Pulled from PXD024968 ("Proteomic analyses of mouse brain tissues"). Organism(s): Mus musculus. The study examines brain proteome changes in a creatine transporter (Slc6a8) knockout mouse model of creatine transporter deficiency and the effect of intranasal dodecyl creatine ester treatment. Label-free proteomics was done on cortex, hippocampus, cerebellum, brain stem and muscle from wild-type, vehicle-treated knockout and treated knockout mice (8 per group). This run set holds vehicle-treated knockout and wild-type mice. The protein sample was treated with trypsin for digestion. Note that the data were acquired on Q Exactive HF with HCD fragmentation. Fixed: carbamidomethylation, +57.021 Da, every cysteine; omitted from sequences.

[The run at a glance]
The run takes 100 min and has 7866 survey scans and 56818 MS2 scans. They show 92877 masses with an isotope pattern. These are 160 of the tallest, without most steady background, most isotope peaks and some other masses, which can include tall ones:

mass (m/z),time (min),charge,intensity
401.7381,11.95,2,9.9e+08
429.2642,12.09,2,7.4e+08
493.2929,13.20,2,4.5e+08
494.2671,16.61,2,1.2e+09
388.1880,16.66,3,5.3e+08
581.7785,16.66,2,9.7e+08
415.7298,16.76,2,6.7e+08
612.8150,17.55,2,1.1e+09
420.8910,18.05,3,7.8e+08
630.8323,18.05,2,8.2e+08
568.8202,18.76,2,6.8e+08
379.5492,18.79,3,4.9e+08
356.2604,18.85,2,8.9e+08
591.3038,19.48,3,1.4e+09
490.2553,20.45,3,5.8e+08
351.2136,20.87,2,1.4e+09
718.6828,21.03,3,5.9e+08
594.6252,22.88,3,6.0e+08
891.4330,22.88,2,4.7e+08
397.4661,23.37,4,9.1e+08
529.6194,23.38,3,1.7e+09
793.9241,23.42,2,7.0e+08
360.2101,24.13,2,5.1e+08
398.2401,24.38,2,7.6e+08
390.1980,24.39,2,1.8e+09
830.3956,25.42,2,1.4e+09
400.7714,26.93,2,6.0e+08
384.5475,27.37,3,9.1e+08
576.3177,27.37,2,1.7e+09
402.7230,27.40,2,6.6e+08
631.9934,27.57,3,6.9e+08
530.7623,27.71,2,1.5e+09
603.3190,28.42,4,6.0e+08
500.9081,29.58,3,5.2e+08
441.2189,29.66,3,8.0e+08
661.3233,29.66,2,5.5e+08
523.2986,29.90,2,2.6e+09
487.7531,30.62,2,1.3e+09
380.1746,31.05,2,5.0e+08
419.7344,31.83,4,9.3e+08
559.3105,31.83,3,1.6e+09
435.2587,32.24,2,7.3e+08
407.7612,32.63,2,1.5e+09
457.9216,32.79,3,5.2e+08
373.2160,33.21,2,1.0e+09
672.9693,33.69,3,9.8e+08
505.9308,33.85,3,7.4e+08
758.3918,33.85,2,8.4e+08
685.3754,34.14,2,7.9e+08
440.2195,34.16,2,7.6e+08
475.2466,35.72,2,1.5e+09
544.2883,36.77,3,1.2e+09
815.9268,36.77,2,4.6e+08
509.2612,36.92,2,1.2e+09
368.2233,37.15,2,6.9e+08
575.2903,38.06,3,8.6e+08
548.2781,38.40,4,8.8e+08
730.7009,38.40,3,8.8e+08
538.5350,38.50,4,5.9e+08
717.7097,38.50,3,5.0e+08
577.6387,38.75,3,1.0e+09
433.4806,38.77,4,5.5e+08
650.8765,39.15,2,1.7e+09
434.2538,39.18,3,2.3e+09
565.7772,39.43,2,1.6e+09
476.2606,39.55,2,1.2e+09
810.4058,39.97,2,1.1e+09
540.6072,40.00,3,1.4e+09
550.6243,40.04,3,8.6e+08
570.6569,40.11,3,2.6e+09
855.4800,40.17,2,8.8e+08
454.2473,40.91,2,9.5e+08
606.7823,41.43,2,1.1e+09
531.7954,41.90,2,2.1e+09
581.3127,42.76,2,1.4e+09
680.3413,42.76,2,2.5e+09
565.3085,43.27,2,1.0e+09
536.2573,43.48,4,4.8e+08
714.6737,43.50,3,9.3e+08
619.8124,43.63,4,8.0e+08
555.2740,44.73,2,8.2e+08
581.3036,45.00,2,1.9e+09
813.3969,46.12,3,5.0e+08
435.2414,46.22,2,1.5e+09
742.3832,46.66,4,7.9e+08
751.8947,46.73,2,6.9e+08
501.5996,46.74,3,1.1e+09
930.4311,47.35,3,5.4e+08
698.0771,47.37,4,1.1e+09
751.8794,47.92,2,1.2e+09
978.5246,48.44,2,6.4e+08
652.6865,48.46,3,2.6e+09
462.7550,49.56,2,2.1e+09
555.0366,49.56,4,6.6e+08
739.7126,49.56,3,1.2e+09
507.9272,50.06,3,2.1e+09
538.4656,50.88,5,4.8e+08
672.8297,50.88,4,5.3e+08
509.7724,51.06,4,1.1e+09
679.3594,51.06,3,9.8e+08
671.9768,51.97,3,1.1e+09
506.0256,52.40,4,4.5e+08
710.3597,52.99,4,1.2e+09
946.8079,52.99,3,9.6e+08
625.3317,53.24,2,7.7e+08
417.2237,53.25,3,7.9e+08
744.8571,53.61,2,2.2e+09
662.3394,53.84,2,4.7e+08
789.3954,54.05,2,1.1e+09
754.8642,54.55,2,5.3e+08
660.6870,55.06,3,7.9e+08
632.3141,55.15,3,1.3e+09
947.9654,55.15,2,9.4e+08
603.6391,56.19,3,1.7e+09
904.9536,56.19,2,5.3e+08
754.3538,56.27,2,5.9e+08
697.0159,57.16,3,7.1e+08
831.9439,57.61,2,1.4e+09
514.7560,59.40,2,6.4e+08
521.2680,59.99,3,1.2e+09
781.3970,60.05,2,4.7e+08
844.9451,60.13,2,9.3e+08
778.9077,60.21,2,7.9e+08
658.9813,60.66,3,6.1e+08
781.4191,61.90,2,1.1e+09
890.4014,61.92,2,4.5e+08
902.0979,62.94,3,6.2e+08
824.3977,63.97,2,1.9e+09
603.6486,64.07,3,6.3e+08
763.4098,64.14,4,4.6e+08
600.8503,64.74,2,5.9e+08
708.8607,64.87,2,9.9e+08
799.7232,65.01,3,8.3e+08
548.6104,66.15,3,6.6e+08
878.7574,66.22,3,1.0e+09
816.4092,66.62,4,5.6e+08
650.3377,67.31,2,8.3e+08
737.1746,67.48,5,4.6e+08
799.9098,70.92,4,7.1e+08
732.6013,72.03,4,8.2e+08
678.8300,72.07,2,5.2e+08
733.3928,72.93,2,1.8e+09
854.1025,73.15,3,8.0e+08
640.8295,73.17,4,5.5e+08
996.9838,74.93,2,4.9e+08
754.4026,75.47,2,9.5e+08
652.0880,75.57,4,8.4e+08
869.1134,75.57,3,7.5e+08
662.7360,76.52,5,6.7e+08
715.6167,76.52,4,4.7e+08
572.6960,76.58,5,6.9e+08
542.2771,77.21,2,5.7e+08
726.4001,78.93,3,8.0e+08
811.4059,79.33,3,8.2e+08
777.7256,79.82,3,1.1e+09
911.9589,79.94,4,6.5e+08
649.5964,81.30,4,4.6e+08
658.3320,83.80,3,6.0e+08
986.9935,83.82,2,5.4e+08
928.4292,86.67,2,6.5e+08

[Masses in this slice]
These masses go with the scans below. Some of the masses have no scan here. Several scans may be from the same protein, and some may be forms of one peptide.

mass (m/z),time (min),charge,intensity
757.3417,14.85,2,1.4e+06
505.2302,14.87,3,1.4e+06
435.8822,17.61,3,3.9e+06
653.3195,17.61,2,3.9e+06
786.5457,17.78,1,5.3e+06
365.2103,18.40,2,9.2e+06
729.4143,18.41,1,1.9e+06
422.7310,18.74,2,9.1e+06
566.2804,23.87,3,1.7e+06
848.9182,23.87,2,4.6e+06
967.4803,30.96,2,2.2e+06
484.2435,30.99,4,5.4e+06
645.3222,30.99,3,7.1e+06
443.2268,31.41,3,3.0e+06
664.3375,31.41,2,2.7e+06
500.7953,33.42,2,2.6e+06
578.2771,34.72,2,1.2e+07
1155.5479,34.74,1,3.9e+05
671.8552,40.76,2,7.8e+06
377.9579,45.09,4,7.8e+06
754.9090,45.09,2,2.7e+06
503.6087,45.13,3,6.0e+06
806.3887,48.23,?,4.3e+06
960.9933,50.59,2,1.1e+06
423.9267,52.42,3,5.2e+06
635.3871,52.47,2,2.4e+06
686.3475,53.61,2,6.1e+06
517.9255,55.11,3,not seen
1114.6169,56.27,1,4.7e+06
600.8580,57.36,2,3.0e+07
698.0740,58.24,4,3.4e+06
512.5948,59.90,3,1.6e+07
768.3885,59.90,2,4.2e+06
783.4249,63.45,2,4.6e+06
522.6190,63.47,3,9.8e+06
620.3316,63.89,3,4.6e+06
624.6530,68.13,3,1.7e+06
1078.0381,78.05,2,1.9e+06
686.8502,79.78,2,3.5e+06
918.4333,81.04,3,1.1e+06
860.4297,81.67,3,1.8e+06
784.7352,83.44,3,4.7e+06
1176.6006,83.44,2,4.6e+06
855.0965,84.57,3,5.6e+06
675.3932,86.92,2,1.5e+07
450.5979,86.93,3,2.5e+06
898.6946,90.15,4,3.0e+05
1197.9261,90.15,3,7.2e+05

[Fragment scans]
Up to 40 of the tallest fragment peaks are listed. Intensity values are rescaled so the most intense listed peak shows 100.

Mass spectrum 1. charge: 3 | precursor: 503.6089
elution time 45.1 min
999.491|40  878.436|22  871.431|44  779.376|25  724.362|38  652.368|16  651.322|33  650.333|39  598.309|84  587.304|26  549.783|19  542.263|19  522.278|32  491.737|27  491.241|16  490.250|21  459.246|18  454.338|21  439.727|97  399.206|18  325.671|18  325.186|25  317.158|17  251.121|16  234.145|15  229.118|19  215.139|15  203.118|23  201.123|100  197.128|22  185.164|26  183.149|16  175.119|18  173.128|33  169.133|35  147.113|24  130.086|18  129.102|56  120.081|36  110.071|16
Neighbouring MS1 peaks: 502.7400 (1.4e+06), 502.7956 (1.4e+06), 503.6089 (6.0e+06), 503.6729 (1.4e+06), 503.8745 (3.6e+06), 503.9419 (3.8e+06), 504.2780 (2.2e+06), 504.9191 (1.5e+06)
Annotated peaks: imm H = 110.071; imm F = 120.081; internal PV-CO = 169.133; a2+ = 173.128; y1+ = 175.119; internal PV = 197.128; b2+ = 201.123; internal PVQ = 325.186; y9+++ = 399.206; y3+ = 459.246; y7-NH3++ = 491.737; y8++ = 549.783; y4+ = 587.304; y9++ = 598.309; y5+ = 724.362; y6+ = 871.431; y7+ = 999.491
Best match: LSLPVQFHQHFR
Assignment confidence: confident

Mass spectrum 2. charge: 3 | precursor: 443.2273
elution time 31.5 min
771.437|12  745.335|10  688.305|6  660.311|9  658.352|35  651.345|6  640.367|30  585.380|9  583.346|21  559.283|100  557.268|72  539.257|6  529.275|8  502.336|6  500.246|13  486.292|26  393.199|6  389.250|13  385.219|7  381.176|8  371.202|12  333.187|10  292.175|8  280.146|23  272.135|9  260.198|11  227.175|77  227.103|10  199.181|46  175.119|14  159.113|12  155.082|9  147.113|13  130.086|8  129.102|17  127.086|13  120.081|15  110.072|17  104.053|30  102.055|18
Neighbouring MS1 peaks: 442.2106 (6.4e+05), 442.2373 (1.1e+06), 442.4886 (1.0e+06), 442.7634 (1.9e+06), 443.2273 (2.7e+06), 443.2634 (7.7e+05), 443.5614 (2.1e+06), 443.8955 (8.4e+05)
Annotated peaks: imm E = 102.055; imm M = 104.053; y1-H2O+ = 129.102; y1-NH3+ = 130.086; y1+ = 147.113; y2+ = 260.198; b2+ = 272.135; y5++ = 292.175; b3+ = 371.202; internal GPPE = 381.176; y4+ = 486.292; b4+ = 500.246; a5+ = 529.275; b5-H2O+ = 539.257; b5+ = 557.268; y5+ = 583.346; y6+ = 640.367; a6+ = 660.311; b6+ = 688.305; b7+ = 745.335
Best match: RDVEGMGPPEIK
Assignment confidence: confident

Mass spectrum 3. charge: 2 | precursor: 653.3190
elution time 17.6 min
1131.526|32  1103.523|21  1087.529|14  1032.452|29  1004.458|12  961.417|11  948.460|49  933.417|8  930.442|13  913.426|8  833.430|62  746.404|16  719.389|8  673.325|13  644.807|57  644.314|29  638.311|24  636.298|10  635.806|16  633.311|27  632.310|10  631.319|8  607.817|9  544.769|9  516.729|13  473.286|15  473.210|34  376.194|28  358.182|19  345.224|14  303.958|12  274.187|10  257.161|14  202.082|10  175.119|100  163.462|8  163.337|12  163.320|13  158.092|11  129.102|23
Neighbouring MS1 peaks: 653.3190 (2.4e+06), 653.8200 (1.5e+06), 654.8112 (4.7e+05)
Annotated peaks: y1-NH3+ = 158.092; y1+ = 175.119; b2+ = 202.082; y2-NH3+ = 257.161; y2+ = 274.187; y3+ = 345.224; b3+ = 358.182; b4+ = 473.210; y4+ = 473.286; b9++ = 516.729; y5+ = 633.311; precursor-H2O++ = 644.314; precursor-NH3++ = 644.807; b6+ = 673.325; y6+ = 746.404; y7+ = 833.430; y8-H2O+ = 930.442; a8+ = 933.417; y8+ = 948.460; b8+ = 961.417; a9+ = 1004.458; b9+ = 1032.452; y9-NH3+ = 1087.529; a10+ = 1103.523; b10+ = 1131.526
Best match: SNRDSLCQAVR
Assignment confidence: confident

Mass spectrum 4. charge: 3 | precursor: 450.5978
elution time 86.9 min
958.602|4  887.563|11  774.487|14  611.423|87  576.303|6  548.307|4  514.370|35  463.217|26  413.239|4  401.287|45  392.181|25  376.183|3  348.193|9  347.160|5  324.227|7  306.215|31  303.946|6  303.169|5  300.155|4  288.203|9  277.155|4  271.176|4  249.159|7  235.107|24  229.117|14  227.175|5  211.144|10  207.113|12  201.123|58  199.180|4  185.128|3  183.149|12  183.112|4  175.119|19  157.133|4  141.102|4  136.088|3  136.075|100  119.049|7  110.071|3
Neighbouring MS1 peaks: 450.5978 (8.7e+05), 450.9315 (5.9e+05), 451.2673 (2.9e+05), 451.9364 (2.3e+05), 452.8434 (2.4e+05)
Annotated peaks: imm Y = 136.075; internal AL-CO = 157.133; y1+ = 175.119; internal PL-CO = 183.149; internal AL = 185.128; internal LL-CO = 199.180; a2+ = 201.123; internal YA-CO = 207.113; internal PL = 211.144; internal LL = 227.175; b2+ = 229.117; internal YA = 235.107; internal LY-CO = 249.159; y2-NH3+ = 271.176; internal LY = 277.155; y2+ = 288.203; y5++ = 306.215; internal PLL = 324.227; internal LYA = 348.193; b3+ = 392.181; y3+ = 401.287; b4+ = 463.217; y4+ = 514.370; a5+ = 548.307; b5+ = 576.303; y5+ = 611.423; y6+ = 774.487; y7+ = 887.563; y8+ = 958.602
Best match: DLYALYPLLIR
Assignment confidence: confident

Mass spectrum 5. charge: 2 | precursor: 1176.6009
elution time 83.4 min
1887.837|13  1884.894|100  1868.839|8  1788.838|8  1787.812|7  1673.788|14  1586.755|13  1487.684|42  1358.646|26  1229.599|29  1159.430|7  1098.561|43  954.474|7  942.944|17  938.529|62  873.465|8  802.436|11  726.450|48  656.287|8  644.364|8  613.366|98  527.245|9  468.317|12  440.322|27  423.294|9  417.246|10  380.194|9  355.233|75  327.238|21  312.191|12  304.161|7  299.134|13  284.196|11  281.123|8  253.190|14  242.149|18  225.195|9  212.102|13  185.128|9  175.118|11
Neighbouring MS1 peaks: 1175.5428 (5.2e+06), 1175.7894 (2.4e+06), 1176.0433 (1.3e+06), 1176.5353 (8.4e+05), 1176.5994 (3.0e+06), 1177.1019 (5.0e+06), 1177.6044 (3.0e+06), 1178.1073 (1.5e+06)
Annotated peaks: y1+ = 175.118; b2+ = 185.128; internal PN = 212.102; internal PNS-H2O = 281.123; internal ILG = 284.196; internal PNS = 299.134; y2+ = 304.161; a4+ = 327.238; b4+ = 355.233; y3+ = 417.246; internal IPVL = 423.294; a5+ = 440.322; b5+ = 468.317; internal PNSVE = 527.245; y5+ = 613.366; internal PNSVEE = 656.287; y6+ = 726.450; y8+ = 938.529; y16++ = 942.944; y9+ = 1098.561; y10+ = 1229.599; y11+ = 1358.646; y12+ = 1487.684; y13+ = 1586.755; y14+ = 1673.788; y15+ = 1787.812; y16+ = 1884.894
Best match: AILGLPNSVEEMCPDIPVLER
Assignment confidence: confident

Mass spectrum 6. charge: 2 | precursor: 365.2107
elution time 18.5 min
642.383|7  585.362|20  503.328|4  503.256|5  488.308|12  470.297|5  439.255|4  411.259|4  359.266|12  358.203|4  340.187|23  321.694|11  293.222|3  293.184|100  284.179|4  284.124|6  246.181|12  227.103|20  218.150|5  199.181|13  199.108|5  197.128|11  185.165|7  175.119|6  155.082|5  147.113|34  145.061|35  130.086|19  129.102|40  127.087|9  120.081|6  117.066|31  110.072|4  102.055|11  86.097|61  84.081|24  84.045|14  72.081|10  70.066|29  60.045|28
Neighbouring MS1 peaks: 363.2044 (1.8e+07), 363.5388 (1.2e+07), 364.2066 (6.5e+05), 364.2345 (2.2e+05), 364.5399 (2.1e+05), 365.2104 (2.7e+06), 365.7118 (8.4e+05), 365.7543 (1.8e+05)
Annotated peaks: a1+ = 60.045; imm P = 70.066; imm V = 72.081; imm E-H2O = 84.045; imm K-NH3 = 84.081; imm L/I = 86.097; imm E = 102.055; a2+ = 117.066; internal GP-CO = 127.087; y1-H2O+ = 129.102; y1-NH3+ = 130.086; b2+ = 145.061; y1+ = 147.113; internal GP = 155.082; internal PE-CO = 199.108; internal PE = 227.103; y2+ = 246.181; internal GPE = 284.124; y5-H2O++ = 284.179; y5++ = 293.184; y6++ = 321.694; internal PEI = 340.187; y3+ = 359.266; internal PEIV = 439.255; y4-H2O+ = 470.297; y4+ = 488.308; y5+ = 585.362; y6+ = 642.383
Best match: SGPEIVK
Assignment confidence: probable

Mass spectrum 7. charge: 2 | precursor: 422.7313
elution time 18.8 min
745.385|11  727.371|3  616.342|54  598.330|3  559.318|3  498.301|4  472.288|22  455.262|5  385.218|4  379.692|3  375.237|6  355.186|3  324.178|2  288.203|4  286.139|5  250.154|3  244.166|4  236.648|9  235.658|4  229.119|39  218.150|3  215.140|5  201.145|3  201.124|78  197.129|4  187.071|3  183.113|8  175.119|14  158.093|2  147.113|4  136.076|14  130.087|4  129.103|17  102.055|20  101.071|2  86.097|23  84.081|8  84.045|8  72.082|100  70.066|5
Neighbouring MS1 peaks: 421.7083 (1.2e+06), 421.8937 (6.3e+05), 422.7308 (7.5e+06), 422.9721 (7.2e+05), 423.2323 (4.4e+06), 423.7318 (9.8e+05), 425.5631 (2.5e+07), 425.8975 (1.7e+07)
Annotated peaks: imm P = 70.066; imm V = 72.082; imm E-H2O = 84.045; imm L/I = 86.097; imm E = 102.055; y1-NH3+ = 158.093; y1+ = 175.119; internal EG = 187.071; a2+ = 201.124; b2+ = 229.119; y4++ = 236.648; b3+ = 286.139; y2+ = 288.203; y3+ = 375.237; y4-NH3+ = 455.262; y4+ = 472.288; y5+ = 559.318; y6-H2O+ = 598.330; y6+ = 616.342; y7-H2O+ = 727.371; y7+ = 745.385
Best match: VEGSPSLR
Assignment confidence: confident

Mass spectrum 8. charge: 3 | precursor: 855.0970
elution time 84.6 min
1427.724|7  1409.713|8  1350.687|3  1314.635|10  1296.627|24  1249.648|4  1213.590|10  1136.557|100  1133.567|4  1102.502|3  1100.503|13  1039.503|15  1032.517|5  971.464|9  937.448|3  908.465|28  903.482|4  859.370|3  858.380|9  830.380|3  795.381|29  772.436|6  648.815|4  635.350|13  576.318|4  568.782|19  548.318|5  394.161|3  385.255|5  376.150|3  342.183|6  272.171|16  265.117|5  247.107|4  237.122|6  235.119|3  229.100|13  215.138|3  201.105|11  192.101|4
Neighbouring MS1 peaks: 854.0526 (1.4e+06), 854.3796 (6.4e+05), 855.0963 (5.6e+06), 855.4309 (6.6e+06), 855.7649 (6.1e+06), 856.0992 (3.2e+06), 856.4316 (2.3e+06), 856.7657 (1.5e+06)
Annotated peaks: internal MP-CO = 201.105; internal IT = 215.138; internal MP = 229.100; internal PH = 235.119; a2+ = 237.122; b2-H2O+ = 247.107; b2+ = 265.117; y2+ = 272.171; internal LPM = 342.183; b3-H2O+ = 376.150; y3+ = 385.255; b3+ = 394.161; y4+ = 548.318; y9++ = 568.782; y5+ = 635.350; b11-H2O++ = 648.815; y6+ = 795.381; a7+ = 830.380; b7+ = 858.380; y7+ = 908.465; b8+ = 971.464; y8+ = 1039.503; b9+ = 1100.503; y9+ = 1136.557; b10+ = 1213.590; y10+ = 1249.648; b11-H2O+ = 1296.627; b11+ = 1314.635; y11+ = 1350.687; b12-H2O+ = 1409.713; b12+ = 1427.724
Best match: YTEMPHVIEITLPMLCSYLPR
Assignment confidence: confident

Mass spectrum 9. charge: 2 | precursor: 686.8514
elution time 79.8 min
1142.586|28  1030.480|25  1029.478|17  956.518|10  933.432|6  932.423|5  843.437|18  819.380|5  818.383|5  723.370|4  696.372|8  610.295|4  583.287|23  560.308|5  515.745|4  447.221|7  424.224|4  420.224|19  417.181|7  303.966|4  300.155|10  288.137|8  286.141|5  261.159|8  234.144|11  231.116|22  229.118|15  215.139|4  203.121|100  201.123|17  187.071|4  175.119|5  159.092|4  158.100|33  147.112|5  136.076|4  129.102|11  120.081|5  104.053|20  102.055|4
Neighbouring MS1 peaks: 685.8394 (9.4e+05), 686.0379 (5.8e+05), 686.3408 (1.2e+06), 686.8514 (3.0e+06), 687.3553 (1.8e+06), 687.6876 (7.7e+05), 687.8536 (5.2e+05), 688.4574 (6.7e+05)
Annotated peaks: imm E = 102.055; imm M = 104.053; imm F = 120.081; y1-H2O+ = 129.102; imm Y = 136.076; y1+ = 147.112; imm W = 159.092; internal GE = 187.071; a2+ = 203.121; b2+ = 231.116; y2+ = 234.144; internal IF = 261.159; internal VGE = 286.141; b3+ = 288.137; internal GEI = 300.155; b4+ = 417.181; y3+ = 420.224; internal FIY = 424.224; internal GEIF = 447.221; y4+ = 583.287; y5+ = 696.372; y6+ = 843.437; y7+ = 956.518; y9+ = 1142.586
Best match: MVGEIFIYWSK
Assignment confidence: confident

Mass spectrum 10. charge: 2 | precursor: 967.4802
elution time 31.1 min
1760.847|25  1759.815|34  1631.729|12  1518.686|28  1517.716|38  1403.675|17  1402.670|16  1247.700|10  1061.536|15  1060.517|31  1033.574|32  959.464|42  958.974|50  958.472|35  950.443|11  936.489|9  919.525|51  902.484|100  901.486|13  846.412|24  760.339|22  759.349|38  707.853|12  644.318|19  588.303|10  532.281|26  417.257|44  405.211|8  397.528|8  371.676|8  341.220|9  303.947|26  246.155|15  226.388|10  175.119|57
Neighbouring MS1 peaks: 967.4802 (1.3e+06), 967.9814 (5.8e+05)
Annotated peaks: y1+ = 175.119; y3+ = 417.257; y4+ = 532.281; b11++ = 644.318; b13++ = 759.349; y14++ = 846.412; y7+ = 902.484; precursor-H2O++ = 958.472; precursor-NH3++ = 958.974; b12+ = 1402.670; b12+ isotope = 1403.675; b13+ = 1517.716; b14+ = 1631.729; b15+ = 1759.815
Best match: IEQGWTYGPVRDDNKR
Assignment confidence: probable

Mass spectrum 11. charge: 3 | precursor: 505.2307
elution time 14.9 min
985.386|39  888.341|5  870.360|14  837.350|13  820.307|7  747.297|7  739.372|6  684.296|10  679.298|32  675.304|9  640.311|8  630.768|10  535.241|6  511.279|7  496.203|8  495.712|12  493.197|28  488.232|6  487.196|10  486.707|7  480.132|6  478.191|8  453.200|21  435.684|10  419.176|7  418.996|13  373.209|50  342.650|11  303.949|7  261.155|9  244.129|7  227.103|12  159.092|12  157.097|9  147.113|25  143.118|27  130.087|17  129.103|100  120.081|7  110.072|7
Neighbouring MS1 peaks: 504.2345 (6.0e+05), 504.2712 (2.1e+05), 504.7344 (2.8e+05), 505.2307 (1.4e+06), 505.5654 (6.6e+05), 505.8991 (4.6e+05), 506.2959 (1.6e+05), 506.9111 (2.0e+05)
Annotated peaks: a2+ = 129.103; y1-NH3+ = 130.087; y1+ = 147.113; b2+ = 157.097; internal PE = 227.103; y3+ = 373.209; y12+++ = 453.200; y4+ = 488.232; y11++ = 630.768; y12++ = 679.298; b13++ = 684.296
Best match: GVPGREEDADDPEK
Assignment confidence: probable

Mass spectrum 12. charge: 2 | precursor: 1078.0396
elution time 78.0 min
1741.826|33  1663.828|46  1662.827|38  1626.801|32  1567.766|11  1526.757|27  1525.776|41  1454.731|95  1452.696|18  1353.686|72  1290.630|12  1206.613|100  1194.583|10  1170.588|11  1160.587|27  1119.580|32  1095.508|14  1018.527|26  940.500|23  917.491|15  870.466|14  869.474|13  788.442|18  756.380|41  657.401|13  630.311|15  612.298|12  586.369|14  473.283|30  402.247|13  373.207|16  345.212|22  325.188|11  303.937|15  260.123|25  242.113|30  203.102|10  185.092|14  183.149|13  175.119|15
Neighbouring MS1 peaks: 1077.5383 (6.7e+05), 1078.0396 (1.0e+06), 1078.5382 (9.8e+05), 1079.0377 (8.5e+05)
Annotated peaks: y1+ = 175.119; internal TT-H2O = 185.092; internal TT = 203.102; y3+ = 402.247; y4+ = 473.283; y5+ = 586.369; b7-H2O+ = 612.298; b7+ = 630.311; y6+ = 657.401; y7+ = 788.442; y8+ = 917.491; y9+ = 1018.527; y10+ = 1119.580; y11+ = 1206.613; y12+ = 1353.686; y13+ = 1454.731; y14+ = 1525.776; y15+ = 1626.801; y16+ = 1741.826
Best match: AAASLDTATFSTTEMALALNR
Assignment confidence: confident

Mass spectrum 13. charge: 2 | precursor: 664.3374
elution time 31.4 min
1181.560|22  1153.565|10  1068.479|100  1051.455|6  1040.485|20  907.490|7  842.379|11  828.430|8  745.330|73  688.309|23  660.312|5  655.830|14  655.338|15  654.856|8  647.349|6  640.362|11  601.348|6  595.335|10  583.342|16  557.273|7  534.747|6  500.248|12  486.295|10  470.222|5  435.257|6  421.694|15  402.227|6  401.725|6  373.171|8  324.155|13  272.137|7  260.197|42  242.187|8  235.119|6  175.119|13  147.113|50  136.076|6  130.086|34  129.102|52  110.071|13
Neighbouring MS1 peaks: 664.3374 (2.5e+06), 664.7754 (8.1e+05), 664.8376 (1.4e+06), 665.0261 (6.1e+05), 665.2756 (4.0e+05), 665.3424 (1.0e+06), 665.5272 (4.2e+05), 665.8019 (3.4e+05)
Same neutral mass as scan 2, at another charge and at about the same time. The peaks in common include that scan's b5+, b6+, b7+, y1+, y2+, y4+, y5+ and y6+.
Annotated peaks: y1-H2O+ = 129.102; y1-NH3+ = 130.086; y1+ = 147.113; y2-H2O+ = 242.187; y2+ = 260.197; b2+ = 272.137; internal PPE = 324.155; b7++ = 373.171; b8++ = 421.694; b9++ = 470.222; y4+ = 486.295; b4+ = 500.248; b10++ = 534.747; b5+ = 557.273; y5+ = 583.342; y6+ = 640.362; precursor-H2O++ = 655.338; precursor-NH3++ = 655.830; a6+ = 660.312; b6+ = 688.309; b7+ = 745.330; y8+ = 828.430; b8+ = 842.379; a10+ = 1040.485; b10-NH3+ = 1051.455; b10+ = 1068.479; y11-H2O+ = 1153.565; b11+ = 1181.560
Best match: RDVEGMGPPEIK
Assignment confidence: confident

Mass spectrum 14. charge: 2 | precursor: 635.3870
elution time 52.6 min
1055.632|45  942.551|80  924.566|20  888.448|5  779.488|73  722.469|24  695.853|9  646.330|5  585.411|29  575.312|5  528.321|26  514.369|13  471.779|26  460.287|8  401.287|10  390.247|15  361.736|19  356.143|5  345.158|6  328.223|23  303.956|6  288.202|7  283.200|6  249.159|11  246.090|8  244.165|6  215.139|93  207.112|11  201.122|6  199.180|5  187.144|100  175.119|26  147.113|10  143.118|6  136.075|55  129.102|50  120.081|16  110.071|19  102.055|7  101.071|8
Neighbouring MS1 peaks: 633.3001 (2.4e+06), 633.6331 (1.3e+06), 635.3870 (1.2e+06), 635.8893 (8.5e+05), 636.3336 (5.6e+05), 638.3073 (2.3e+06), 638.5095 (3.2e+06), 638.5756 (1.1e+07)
Annotated peaks: imm H = 110.071; imm Y = 136.075; y1+ = 175.119; a2+ = 187.144; b2+ = 215.139; y2+ = 288.202; b3+ = 328.223; y6++ = 361.736; y7++ = 390.247; y3+ = 401.287; y8++ = 471.779; y4+ = 514.369; y9++ = 528.321; y5+ = 585.411; y6+ = 722.469; y7+ = 779.488; y8+ = 942.551; y9+ = 1055.632
Best match: TLLYGHAILLR
Assignment confidence: confident

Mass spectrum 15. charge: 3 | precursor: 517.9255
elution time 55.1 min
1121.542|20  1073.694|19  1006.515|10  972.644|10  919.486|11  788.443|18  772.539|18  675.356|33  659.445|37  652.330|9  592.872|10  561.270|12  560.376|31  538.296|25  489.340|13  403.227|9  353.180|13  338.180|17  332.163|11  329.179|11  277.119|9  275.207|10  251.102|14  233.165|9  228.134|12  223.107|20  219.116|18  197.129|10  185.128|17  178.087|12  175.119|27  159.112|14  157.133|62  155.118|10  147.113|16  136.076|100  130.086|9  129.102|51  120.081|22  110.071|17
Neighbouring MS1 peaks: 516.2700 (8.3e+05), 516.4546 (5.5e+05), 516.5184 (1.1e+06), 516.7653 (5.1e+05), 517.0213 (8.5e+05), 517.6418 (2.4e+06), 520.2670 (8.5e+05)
Annotated peaks: imm H = 110.071; imm Y = 136.076; a2+ = 157.133; y1+ = 175.119; b2+ = 185.128; y5-H2O++ = 329.179; b3+ = 332.163; y2+ = 338.180; y4+ = 538.296; y9++ = 561.270; y5+ = 675.356; y6+ = 788.443; y7+ = 919.486; y8+ = 1006.515; y9+ = 1121.542
Best match: AIM[Oxidation]VDSMLHTVYR
Assignment confidence: confident
Likely also present: YSVQTSLIVATLKK/3 at m/z 517.64, with y1+ = 147.113; b2+ = 251.102; y2+ = 275.207; y4+ = 489.340; y5+ = 560.376; y6+ = 659.445; y9+ = 972.644; y10+ = 1073.694

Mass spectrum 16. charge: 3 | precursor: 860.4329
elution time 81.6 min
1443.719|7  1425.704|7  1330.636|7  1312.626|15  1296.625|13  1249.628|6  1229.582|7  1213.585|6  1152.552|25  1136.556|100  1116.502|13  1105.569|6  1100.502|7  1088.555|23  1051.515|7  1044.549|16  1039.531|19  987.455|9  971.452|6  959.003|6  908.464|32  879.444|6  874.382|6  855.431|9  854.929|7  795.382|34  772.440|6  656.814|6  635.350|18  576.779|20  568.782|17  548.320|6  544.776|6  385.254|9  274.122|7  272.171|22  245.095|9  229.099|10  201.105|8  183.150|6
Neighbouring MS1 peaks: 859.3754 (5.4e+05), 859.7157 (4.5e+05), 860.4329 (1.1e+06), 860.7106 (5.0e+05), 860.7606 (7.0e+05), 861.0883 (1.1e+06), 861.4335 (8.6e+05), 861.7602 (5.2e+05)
Against scan 8, this peptide measures about 16.01 Da heavier. The peaks in common include scan 8's y3+, y4+, y5+, y6+, y7+, y9+, y9++ and y10+. Moved by the same mass: that scan's b7+ to 874.382, b8+ to 987.455, b9+ to 1116.502, b10+ to 1229.582, b11+ to 1330.636.
Annotated peaks: internal PM-CO = 201.105; internal PM = 229.099; internal M[Oxidation]P = 245.095; y2+ = 272.171; internal LC = 274.122; y3+ = 385.254; y4+ = 548.320; y9++ = 568.782; y5+ = 635.350; b11-H2O++ = 656.814; y6+ = 795.382; b7+ = 874.382; y7+ = 908.464; b8+ = 987.455; b9+ = 1116.502; y9+ = 1136.556; b10+ = 1229.582; y10+ = 1249.628; b11-H2O+ = 1312.626; b11+ = 1330.636; b12-H2O+ = 1425.704; b12+ = 1443.719
Best match: YTEM[Oxidation]PHVIEITLPMLCSYLPR
Assignment confidence: probable

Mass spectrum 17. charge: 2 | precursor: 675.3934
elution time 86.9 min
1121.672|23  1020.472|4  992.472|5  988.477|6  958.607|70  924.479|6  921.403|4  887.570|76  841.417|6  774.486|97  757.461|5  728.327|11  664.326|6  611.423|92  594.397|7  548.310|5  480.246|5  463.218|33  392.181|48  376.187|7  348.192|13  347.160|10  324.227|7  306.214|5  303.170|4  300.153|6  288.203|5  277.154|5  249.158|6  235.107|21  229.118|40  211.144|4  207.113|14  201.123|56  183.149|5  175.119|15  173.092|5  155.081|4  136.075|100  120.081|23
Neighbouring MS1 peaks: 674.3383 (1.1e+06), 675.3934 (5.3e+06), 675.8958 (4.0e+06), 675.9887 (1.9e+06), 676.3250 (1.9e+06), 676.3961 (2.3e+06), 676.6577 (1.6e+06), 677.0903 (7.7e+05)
Same neutral mass as scan 4, at another charge and at about the same time. The peaks in common include that scan's b4+, y1+, y2+, y5+, y5++, y6+, y7+ and y8+.
Annotated peaks: imm Y = 136.075; y1+ = 175.119; internal PL-CO = 183.149; a2+ = 201.123; internal YA-CO = 207.113; internal PL = 211.144; b2+ = 229.118; internal YA = 235.107; internal LY-CO = 249.158; internal LY = 277.154; y2+ = 288.203; y5++ = 306.214; internal PLL = 324.227; internal LYA = 348.192; b3+ = 392.181; b4+ = 463.218; y5-NH3+ = 594.397; y5+ = 611.423; y6-NH3+ = 757.461; y6+ = 774.486; y7+ = 887.570; y8+ = 958.607; y9+ = 1121.672
Best match: DLYALYPLLIR
Assignment confidence: confident

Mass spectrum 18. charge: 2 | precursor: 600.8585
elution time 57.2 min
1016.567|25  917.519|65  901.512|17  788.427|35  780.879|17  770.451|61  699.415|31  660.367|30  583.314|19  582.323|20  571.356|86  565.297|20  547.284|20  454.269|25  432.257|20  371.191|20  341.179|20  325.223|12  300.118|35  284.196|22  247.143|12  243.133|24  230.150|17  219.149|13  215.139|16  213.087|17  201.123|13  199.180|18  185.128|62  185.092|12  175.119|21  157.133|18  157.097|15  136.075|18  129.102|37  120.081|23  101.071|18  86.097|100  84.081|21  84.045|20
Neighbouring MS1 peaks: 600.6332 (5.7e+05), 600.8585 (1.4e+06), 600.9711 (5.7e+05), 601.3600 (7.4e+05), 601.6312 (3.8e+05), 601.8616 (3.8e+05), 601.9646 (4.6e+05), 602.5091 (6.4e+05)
Annotated peaks: imm Q-NH3 = 84.045; imm L/I = 86.097; imm Q = 101.071; imm F = 120.081; a2+ = 157.133; y1+ = 175.119; b2+ = 185.128; internal VF-CO = 219.149; internal VF = 247.143; b3+ = 284.196; y5+ = 571.356; y6+ = 699.415; y7+ = 770.451; y8+ = 917.519
Best match: LAVFAQPIVSR
Assignment confidence: confident

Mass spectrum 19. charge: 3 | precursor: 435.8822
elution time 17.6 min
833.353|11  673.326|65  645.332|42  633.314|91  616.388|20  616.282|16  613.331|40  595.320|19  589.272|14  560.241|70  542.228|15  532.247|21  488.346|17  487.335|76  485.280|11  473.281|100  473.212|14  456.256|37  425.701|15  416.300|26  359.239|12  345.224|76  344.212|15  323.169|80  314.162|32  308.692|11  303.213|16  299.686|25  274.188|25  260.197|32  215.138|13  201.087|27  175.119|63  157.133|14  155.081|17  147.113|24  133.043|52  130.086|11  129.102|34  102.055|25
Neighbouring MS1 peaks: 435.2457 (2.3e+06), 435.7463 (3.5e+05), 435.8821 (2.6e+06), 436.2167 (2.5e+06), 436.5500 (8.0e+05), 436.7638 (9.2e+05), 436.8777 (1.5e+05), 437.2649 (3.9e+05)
The same neutral mass as scan 3, at another charge and at about the same time. Recurring here: that scan's b4+, b6+, y1+, y2+, y3+, y4+ and y5+.
Annotated peaks: imm C(cam) = 133.043; y1+ = 175.119; y2+ = 274.188; y3+ = 345.224; y4-NH3+ = 456.256; b4+ = 473.212; y4+ = 473.281; a5+ = 532.247; b5-H2O+ = 542.228; b5+ = 560.241; y5-NH3+ = 616.282; y5+ = 633.314; a6+ = 645.332; b6+ = 673.326; b7+ = 833.353
Best match: SNRDSLCQAVR
Assignment confidence: confident

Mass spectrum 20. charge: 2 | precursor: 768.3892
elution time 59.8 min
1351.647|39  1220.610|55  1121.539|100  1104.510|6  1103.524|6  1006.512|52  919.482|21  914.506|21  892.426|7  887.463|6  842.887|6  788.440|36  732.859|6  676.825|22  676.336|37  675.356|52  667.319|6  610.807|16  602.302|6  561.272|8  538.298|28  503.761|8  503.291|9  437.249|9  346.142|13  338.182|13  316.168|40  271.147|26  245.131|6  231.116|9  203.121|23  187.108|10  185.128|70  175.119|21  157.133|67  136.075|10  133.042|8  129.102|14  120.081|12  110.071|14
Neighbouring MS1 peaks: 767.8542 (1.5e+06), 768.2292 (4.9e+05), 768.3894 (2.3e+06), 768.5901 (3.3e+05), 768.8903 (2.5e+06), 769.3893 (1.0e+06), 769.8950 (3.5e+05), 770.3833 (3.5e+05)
Compared with scan 15, this peptide measures about 15.99 Da lighter. Shared peaks include that scan's y2+, y4+, y5+, y6+, y7+, y8+, y9+ and y9++. Moved by the same mass: scan 15's b3+ to 316.168.
Annotated peaks: imm H = 110.071; imm Y = 136.075; a2+ = 157.133; y1+ = 175.119; b2+ = 185.128; internal MV-CO = 203.121; internal MV = 231.116; internal IM = 245.131; b3+ = 316.168; y2+ = 338.182; internal MVD = 346.142; y3+ = 437.249; y8++ = 503.761; y4+ = 538.298; y9++ = 561.272; y10++ = 610.807; y11-H2O++ = 667.319; y5+ = 675.356; y6+ = 788.440; y7+ = 919.482; y8+ = 1006.512; y9-H2O+ = 1103.524; y9-NH3+ = 1104.510; y9+ = 1121.539; y10+ = 1220.610; y11+ = 1351.647
Best match: AIMVDSMLHTVYR
Assignment confidence: confident

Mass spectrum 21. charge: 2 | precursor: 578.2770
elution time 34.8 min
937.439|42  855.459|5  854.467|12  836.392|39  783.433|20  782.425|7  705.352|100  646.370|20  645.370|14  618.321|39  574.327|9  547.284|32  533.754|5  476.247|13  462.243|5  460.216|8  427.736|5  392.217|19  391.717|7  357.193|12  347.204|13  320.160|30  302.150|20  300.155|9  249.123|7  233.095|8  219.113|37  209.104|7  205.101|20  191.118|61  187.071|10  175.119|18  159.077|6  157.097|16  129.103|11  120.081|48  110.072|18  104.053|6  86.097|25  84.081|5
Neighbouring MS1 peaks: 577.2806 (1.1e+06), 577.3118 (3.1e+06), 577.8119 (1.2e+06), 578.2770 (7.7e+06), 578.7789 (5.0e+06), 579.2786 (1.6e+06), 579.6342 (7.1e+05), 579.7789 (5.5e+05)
Annotated peaks: imm M = 104.053; imm F = 120.081; internal SA = 159.077; y1+ = 175.119; a2+ = 191.118; internal TM-CO = 205.101; b2+ = 219.113; internal TM = 233.095; internal FT = 249.123; b3-H2O+ = 302.150; b3+ = 320.160; y3+ = 347.204; y9-H2O++ = 460.216; y4+ = 476.247; y10-H2O++ = 533.754; y5+ = 547.284; y6+ = 618.321; y7+ = 705.352; y8+ = 836.392; y9+ = 937.439
Best match: AFTMSAAETAR
Assignment confidence: confident

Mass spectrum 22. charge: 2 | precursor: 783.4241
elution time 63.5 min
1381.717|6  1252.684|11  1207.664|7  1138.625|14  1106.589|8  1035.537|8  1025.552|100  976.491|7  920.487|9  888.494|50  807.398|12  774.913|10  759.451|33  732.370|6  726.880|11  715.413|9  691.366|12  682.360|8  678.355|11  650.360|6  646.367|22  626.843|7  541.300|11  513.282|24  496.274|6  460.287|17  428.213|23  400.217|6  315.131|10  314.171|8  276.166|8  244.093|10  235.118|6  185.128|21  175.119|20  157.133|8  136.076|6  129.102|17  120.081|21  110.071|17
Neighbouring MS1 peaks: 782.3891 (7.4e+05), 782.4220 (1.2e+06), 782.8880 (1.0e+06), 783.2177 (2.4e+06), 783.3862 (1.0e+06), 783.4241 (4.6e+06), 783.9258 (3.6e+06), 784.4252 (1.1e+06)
Annotated peaks: imm H = 110.071; a2+ = 157.133; y1+ = 175.119; b2+ = 185.128; internal EN = 244.093; y2+ = 276.166; b3+ = 314.171; internal AEN = 315.131; a4+ = 400.217; b4+ = 428.213; y4+ = 460.287; y8++ = 513.282; b5+ = 541.300; y10++ = 626.843; y5+ = 646.367; a6+ = 650.360; b6+ = 678.355; y11-H2O++ = 682.360; y11++ = 691.366; y12++ = 726.880; y6+ = 759.451; precursor-NH3++ = 774.913; b7+ = 807.398; y7+ = 888.494; b8+ = 920.487; y8+ = 1025.552; y9+ = 1138.625; y10+ = 1252.684; y11+ = 1381.717
Best match: LAENIHELWALTR
Assignment confidence: confident

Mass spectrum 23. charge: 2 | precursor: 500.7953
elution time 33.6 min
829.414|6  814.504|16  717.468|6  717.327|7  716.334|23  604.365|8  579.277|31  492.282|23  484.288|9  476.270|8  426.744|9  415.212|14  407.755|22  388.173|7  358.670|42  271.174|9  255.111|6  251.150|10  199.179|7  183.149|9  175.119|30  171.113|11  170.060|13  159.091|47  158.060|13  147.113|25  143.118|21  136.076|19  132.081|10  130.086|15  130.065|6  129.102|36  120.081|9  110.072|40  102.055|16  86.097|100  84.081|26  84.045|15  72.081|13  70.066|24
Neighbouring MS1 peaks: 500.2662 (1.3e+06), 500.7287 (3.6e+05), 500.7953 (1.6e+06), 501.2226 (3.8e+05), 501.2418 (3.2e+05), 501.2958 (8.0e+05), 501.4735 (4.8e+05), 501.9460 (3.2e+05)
Annotated peaks: imm P = 70.066; imm E-H2O = 84.045; imm K-NH3 = 84.081; imm L/I = 86.097; imm E = 102.055; y1-H2O+ = 129.102; y1-NH3+ = 130.086; y1+ = 147.113; imm W = 159.091; y7++ = 407.755; y4+ = 476.270; precursor-NH3++ = 492.282; y5+ = 604.365; y7+ = 814.504
Best match: WPIKESLK
Assignment confidence: confident

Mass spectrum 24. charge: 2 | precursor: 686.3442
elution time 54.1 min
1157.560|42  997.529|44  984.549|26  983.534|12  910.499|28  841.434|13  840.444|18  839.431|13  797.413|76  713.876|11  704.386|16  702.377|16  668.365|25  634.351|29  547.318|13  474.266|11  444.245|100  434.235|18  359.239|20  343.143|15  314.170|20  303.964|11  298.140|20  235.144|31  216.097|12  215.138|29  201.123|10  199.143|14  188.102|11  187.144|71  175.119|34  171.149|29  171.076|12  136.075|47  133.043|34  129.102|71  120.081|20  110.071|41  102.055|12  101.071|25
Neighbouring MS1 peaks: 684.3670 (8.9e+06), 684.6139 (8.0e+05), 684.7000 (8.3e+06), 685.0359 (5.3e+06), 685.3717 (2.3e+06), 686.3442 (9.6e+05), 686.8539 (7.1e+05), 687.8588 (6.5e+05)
Annotated peaks: imm C(cam) = 133.043; imm Y = 136.075; y1+ = 175.119; a2+ = 187.144; b2+ = 215.138; y4+ = 434.235; y5+ = 547.318; y6+ = 634.351; y7+ = 797.413; y8+ = 910.499; y9+ = 997.529; y10+ = 1157.560
Best match: TLCSIYSLGTTR
Assignment confidence: probable

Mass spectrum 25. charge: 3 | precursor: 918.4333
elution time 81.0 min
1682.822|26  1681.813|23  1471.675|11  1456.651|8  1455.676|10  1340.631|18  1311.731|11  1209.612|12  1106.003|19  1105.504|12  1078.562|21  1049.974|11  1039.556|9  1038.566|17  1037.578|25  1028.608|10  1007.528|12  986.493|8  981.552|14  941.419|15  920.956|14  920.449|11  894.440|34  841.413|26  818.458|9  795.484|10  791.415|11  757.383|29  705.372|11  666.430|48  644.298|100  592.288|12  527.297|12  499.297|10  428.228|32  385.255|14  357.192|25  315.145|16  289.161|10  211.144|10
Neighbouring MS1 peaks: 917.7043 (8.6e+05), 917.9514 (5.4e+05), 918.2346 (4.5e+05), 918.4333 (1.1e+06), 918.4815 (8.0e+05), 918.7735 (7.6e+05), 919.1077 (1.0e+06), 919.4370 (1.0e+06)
Annotated peaks: internal PL = 211.144; y2+ = 289.161; internal GWA = 315.145; b3+ = 357.192; b4+ = 428.228; b5+ = 527.297; y5+ = 644.298; y6+ = 757.383; y14++ = 841.413; y7+ = 894.440; y8+ = 1007.528; y17++ = 1049.974; y9+ = 1078.562; y18-NH3++ = 1105.504; y18-NH3++ isotope = 1106.003; y10+ = 1209.612; y11+ = 1340.631; y12+ = 1471.675; y14+ = 1681.813; y14+ isotope = 1682.822
Best match: LGWAVQCQEPLMMMALHIPEENR
Assignment confidence: probable

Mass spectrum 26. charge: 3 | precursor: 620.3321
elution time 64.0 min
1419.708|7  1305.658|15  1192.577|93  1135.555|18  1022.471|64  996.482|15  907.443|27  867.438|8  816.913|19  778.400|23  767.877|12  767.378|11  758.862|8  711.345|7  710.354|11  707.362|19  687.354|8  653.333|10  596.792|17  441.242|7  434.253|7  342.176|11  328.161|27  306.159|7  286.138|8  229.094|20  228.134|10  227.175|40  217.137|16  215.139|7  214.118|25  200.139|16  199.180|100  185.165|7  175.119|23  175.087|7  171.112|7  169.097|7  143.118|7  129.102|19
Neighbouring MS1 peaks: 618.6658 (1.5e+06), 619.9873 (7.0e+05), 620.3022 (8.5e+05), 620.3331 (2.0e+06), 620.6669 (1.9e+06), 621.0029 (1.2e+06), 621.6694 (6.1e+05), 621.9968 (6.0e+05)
Annotated peaks: internal LG-CO = 143.118; internal LG = 171.112; y1+ = 175.119; a2+ = 199.180; internal NL-CO = 200.139; internal VN = 214.118; b2+ = 227.175; internal NL = 228.134; internal NN = 229.094; internal GID = 286.138; internal VNN = 328.161; internal NNL = 342.176; y3+ = 434.253; internal IVNN = 441.242; y10++ = 596.792; y11++ = 653.333; y5+ = 707.362; y12++ = 710.354; y13-NH3++ = 758.862; y13++ = 767.378; y13++ isotope = 767.877; y6+ = 778.400; y14++ = 816.913; y7+ = 907.443; y8+ = 1022.471; y9+ = 1135.555; y10+ = 1192.577; y11+ = 1305.658; y12+ = 1419.708
Best match: IIVNNLGIDEASWMKR
Assignment confidence: confident

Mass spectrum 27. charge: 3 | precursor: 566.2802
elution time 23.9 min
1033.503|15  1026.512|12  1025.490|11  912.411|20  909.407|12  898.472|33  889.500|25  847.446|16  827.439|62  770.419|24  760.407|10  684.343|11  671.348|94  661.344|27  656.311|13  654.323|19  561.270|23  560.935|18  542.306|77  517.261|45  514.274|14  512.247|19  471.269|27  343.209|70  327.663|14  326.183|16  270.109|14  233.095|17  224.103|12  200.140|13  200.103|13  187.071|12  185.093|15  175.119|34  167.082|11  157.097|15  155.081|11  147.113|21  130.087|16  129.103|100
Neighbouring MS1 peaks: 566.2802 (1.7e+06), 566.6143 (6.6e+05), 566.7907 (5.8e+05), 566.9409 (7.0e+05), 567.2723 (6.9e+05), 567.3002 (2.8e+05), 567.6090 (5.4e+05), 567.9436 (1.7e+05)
Annotated peaks: internal GV-CO = 129.103; internal PG = 155.081; internal GV = 157.097; y1+ = 175.119; b2+ = 187.071; internal AQ = 200.103; b3-H2O+ = 270.109; y3-NH3+ = 326.183; y6-NH3++ = 327.663; y3+ = 343.209; y4+ = 471.269; internal PGGTAQ = 512.247; y5+ = 542.306; y6-NH3+ = 654.323; y6+ = 671.348; y7+ = 770.419; y8+ = 827.439; y9+ = 898.472; b11-H2O+ = 909.407
Best match: EGTPGGTAQAGVEAQPAR
Assignment confidence: confident

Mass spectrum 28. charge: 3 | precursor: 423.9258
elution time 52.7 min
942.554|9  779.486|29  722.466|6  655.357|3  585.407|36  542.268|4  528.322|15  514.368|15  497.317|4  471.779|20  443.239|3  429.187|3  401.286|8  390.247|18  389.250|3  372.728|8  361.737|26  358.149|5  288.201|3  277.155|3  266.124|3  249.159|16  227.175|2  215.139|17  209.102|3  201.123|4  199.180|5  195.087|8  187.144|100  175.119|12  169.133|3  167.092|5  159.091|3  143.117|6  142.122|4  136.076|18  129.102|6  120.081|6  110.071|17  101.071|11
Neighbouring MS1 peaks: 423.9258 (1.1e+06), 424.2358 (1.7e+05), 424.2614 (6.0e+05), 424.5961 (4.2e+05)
The same neutral mass as scan 14, in a different charge state and at about the same time. The peaks in common include that scan's y5+, y6+, y6++, y7+, y7++, y8+, y8++ and y9++.
Annotated peaks: imm H = 110.071; imm Y = 136.076; internal GH-CO = 167.092; y1+ = 175.119; a2+ = 187.144; internal GH = 195.087; internal LL-CO = 199.180; internal HA = 209.102; b2+ = 215.139; internal LL = 227.175; internal LY-CO = 249.159; internal GHA = 266.124; internal LY = 277.155; y2+ = 288.201; internal YGH = 358.149; y6++ = 361.737; y7++ = 390.247; y3+ = 401.286; internal YGHA = 429.187; y8++ = 471.779; y4+ = 514.368; y9++ = 528.322; y5+ = 585.407; y6+ = 722.466; y7+ = 779.486; y8+ = 942.554
Best match: TLLYGHAILLR
Assignment confidence: confident

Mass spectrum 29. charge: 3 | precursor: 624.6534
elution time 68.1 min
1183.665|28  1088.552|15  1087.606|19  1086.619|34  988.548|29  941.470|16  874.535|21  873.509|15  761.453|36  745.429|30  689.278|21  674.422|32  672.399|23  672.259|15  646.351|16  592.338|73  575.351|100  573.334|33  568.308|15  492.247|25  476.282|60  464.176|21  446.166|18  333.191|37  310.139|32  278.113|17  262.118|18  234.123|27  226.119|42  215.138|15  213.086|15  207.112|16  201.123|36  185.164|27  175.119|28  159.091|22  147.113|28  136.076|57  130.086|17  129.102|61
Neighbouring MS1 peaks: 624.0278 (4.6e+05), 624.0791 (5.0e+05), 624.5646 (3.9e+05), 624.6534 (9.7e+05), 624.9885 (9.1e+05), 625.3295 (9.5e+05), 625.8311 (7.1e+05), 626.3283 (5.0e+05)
Annotated peaks: imm Y = 136.076; y1+ = 175.119; internal LS = 201.123; internal PD = 213.086; internal TL = 215.138; internal PQ = 226.119; internal YN = 278.113; internal PPD = 310.139; b4-H2O+ = 446.166; b4+ = 464.176; y4+ = 476.282; y5+ = 575.351; y11++ = 592.338; b6-NH3+ = 672.259; y6+ = 674.422; y7+ = 761.453; y8+ = 874.535; y10+ = 1086.619; y11+ = 1183.665
Best match: EGYNPQPPDLSVVTLSR
Assignment confidence: confident

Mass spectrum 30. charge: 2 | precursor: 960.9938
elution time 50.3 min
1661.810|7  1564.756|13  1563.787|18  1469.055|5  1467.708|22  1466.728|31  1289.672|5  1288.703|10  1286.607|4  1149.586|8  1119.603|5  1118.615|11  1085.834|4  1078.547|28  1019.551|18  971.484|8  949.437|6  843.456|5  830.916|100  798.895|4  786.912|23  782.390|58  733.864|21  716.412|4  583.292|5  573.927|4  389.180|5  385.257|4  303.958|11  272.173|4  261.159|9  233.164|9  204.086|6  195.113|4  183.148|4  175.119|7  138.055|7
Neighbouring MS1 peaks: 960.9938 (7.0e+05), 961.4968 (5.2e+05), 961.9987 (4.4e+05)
Annotated peaks: y1+ = 175.119; internal PP = 195.113; a2+ = 233.164; b2+ = 261.159; y2+ = 272.173; y3+ = 385.257; internal PGYA = 389.180; internal PPPGYA = 583.292; y13++ = 733.864; y14++ = 782.390; y15++ = 830.916; b8+ = 843.456; y9+ = 1078.547; y10+ = 1149.586; y13+ = 1466.728; y14+ = 1563.787
Best match: FLPPPGYAPCHEAVLPR
Assignment confidence: confident

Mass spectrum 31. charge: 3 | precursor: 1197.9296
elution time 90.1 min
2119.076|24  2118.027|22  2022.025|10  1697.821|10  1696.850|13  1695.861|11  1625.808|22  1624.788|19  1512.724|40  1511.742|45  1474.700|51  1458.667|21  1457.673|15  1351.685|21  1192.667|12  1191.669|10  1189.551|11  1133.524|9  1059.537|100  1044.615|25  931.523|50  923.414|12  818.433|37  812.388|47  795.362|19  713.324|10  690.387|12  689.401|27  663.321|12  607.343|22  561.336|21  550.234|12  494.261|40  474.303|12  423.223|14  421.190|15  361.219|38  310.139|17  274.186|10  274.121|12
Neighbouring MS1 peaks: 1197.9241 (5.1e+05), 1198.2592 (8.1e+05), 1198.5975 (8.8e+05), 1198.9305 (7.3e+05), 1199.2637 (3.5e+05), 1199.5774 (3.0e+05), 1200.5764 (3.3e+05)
Annotated peaks: b2+ = 274.121; y2+ = 274.186; internal PPD = 310.139; y3+ = 361.219; b3+ = 421.190; internal PPDL = 423.223; y4+ = 474.303; internal PPDLA = 494.261; internal CFLE = 550.234; y5+ = 561.336; internal PPDLAI = 607.343; b5+ = 663.321; y6+ = 689.401; y7+ = 818.433; y8+ = 931.523; y9+ = 1044.615; y18++ = 1059.537; b10+ = 1133.524; y10+ = 1191.669; y10+ isotope = 1192.667; y11+ = 1351.685; b13-NH3+ = 1457.673; b13-NH3+ isotope = 1458.667; b13+ = 1474.700; y12+ = 1511.742; y13+ = 1624.788; y14+ = 1695.861; y14+ isotope = 1696.850
Best match: LCFLEPTSNAQNVPPDLAICCFILEQSLSVR
Assignment confidence: confident

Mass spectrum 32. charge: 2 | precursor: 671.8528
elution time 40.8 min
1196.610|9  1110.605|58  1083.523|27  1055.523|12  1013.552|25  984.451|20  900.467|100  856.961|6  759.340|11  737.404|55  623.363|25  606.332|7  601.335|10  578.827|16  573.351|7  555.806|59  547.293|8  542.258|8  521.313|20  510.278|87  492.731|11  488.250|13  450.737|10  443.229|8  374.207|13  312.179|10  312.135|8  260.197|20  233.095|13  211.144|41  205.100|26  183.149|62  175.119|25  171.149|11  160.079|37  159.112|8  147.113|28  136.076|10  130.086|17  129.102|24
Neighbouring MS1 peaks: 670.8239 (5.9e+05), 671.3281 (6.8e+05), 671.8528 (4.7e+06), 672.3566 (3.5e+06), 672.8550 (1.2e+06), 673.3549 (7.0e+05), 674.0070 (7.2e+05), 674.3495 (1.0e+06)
Annotated peaks: imm Y = 136.076; y1+ = 175.119; internal PL-CO = 183.149; a2+ = 205.100; internal PL = 211.144; b2+ = 233.095; b3-H2O+ = 312.135; y2+ = 312.179; internal PLY = 374.207; b4+ = 443.229; y7++ = 450.737; internal PLYN = 488.250; y4+ = 510.278; y9-NH3++ = 547.293; y9++ = 555.806; internal PLYNL = 601.335; y10++ = 606.332; y5+ = 623.363; y6+ = 737.404; y7+ = 900.467; y8+ = 1013.552; y9+ = 1110.605
Best match: MTPLYNLPTHR
Assignment confidence: confident
Likely also present: ADDGRPFPQVIK/2 at m/z 671.86, with y1+ = 147.113; y2+ = 260.197; b7+ = 759.340; b9+ = 984.451; b10+ = 1083.523; b11+ = 1196.610

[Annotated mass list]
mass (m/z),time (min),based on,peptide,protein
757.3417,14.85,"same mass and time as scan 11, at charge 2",GVPGREEDADDPEK,Ryr1
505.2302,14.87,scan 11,GVPGREEDADDPEK,Ryr1
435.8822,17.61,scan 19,SNRDSLCQAVR,Ryr1
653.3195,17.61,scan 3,SNRDSLCQAVR,Ryr1
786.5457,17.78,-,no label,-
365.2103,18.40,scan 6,SGPEIVK,Ryr1 (or a close relative)
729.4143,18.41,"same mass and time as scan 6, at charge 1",SGPEIVK,Ryr1 (or a close relative)
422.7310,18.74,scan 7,VEGSPSLR,Ryr1
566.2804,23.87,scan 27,EGTPGGTAQAGVEAQPAR,Ryr1
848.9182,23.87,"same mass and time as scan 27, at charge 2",EGTPGGTAQAGVEAQPAR,Ryr1
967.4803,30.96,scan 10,IEQGWTYGPVRDDNKR,Ryr1
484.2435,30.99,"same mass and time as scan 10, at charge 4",IEQGWTYGPVRDDNKR,Ryr1
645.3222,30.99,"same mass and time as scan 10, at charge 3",IEQGWTYGPVRDDNKR,Ryr1
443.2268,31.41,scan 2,RDVEGMGPPEIK,Ryr1
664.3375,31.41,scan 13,RDVEGMGPPEIK,Ryr1
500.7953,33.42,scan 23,WPIKESLK,Ryr1 (or a close relative)
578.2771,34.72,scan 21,AFTMSAAETAR,Ryr1
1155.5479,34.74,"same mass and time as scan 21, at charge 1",AFTMSAAETAR,Ryr1
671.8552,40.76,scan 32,MTPLYNLPTHR,Ryr1
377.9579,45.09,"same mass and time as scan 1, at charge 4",LSLPVQFHQHFR,Ryr1
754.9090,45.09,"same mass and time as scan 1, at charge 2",LSLPVQFHQHFR,Ryr1
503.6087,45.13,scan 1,LSLPVQFHQHFR,Ryr1
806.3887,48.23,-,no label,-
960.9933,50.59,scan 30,FLPPPGYAPCHEAVLPR,Ryr1
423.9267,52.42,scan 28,TLLYGHAILLR,Ryr1 (or a close relative)
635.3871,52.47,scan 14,TLLYGHAILLR,Ryr1 (or a close relative)
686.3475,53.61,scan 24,TLCSIYSLGTTR,Ryr1
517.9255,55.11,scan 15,AIM[Oxidation]VDSMLHTVYR,Ryr1
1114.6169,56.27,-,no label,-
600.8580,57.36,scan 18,LAVFAQPIVSR,Ryr1
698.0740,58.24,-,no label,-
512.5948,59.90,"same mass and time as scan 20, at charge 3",AIMVDSMLHTVYR,Ryr1
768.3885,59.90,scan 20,AIMVDSMLHTVYR,Ryr1
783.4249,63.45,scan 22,LAENIHELWALTR,Ryr1
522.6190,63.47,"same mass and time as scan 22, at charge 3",LAENIHELWALTR,Ryr1
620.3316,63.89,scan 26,IIVNNLGIDEASWMKR,Ryr1
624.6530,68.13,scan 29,EGYNPQPPDLSVVTLSR,Ryr1
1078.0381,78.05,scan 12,AAASLDTATFSTTEMALALNR,Ryr1
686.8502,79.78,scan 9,MVGEIFIYWSK,Ryr1
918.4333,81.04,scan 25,LGWAVQCQEPLMMMALHIPEENR,Ryr1
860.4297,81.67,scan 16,YTEM[Oxidation]PHVIEITLPMLCSYLPR,Ryr1
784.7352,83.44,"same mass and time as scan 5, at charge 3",AILGLPNSVEEMCPDIPVLER,Ryr1
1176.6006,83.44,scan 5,AILGLPNSVEEMCPDIPVLER,Ryr1
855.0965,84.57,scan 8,YTEMPHVIEITLPMLCSYLPR,Ryr1
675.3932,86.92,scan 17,DLYALYPLLIR,Ryr1
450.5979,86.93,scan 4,DLYALYPLLIR,Ryr1
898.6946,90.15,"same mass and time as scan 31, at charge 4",LCFLEPTSNAQNVPPDLAICCFILEQSLSVR,Ryr1
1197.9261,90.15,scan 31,LCFLEPTSNAQNVPPDLAICCFILEQSLSVR,Ryr1

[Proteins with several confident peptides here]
- Scans 1, 2, 3, 4, 5, 6, 7, 8, 9, 10, 11, 12, 13, 14, 15, 16, 17, 18, 19, 20, 21, 22, 23, 24, 25, 26, 27, 28, 29, 30, 31 and 32: 26 peptides of Ryanodine receptor 1 (Ryr1, E9PZQ0). These scans cover residues 47-77, 101-111, 330-341, 803-819, 875-903, 1035-1045, 1292-1303, 1356-1373, 1625-1647, 1984-1994, 2533-2553, 2577-2589, 2808-2815, 2854-2870, 3084-3090, 3169-3180, 3229-3249, 3264-3284, 3323-3349, 3405-3415, 3438-3448, 3564-3571, 3579-3592 and 3639-3649 of its 5035 residues. 3 of the peptides could also come from a close relative.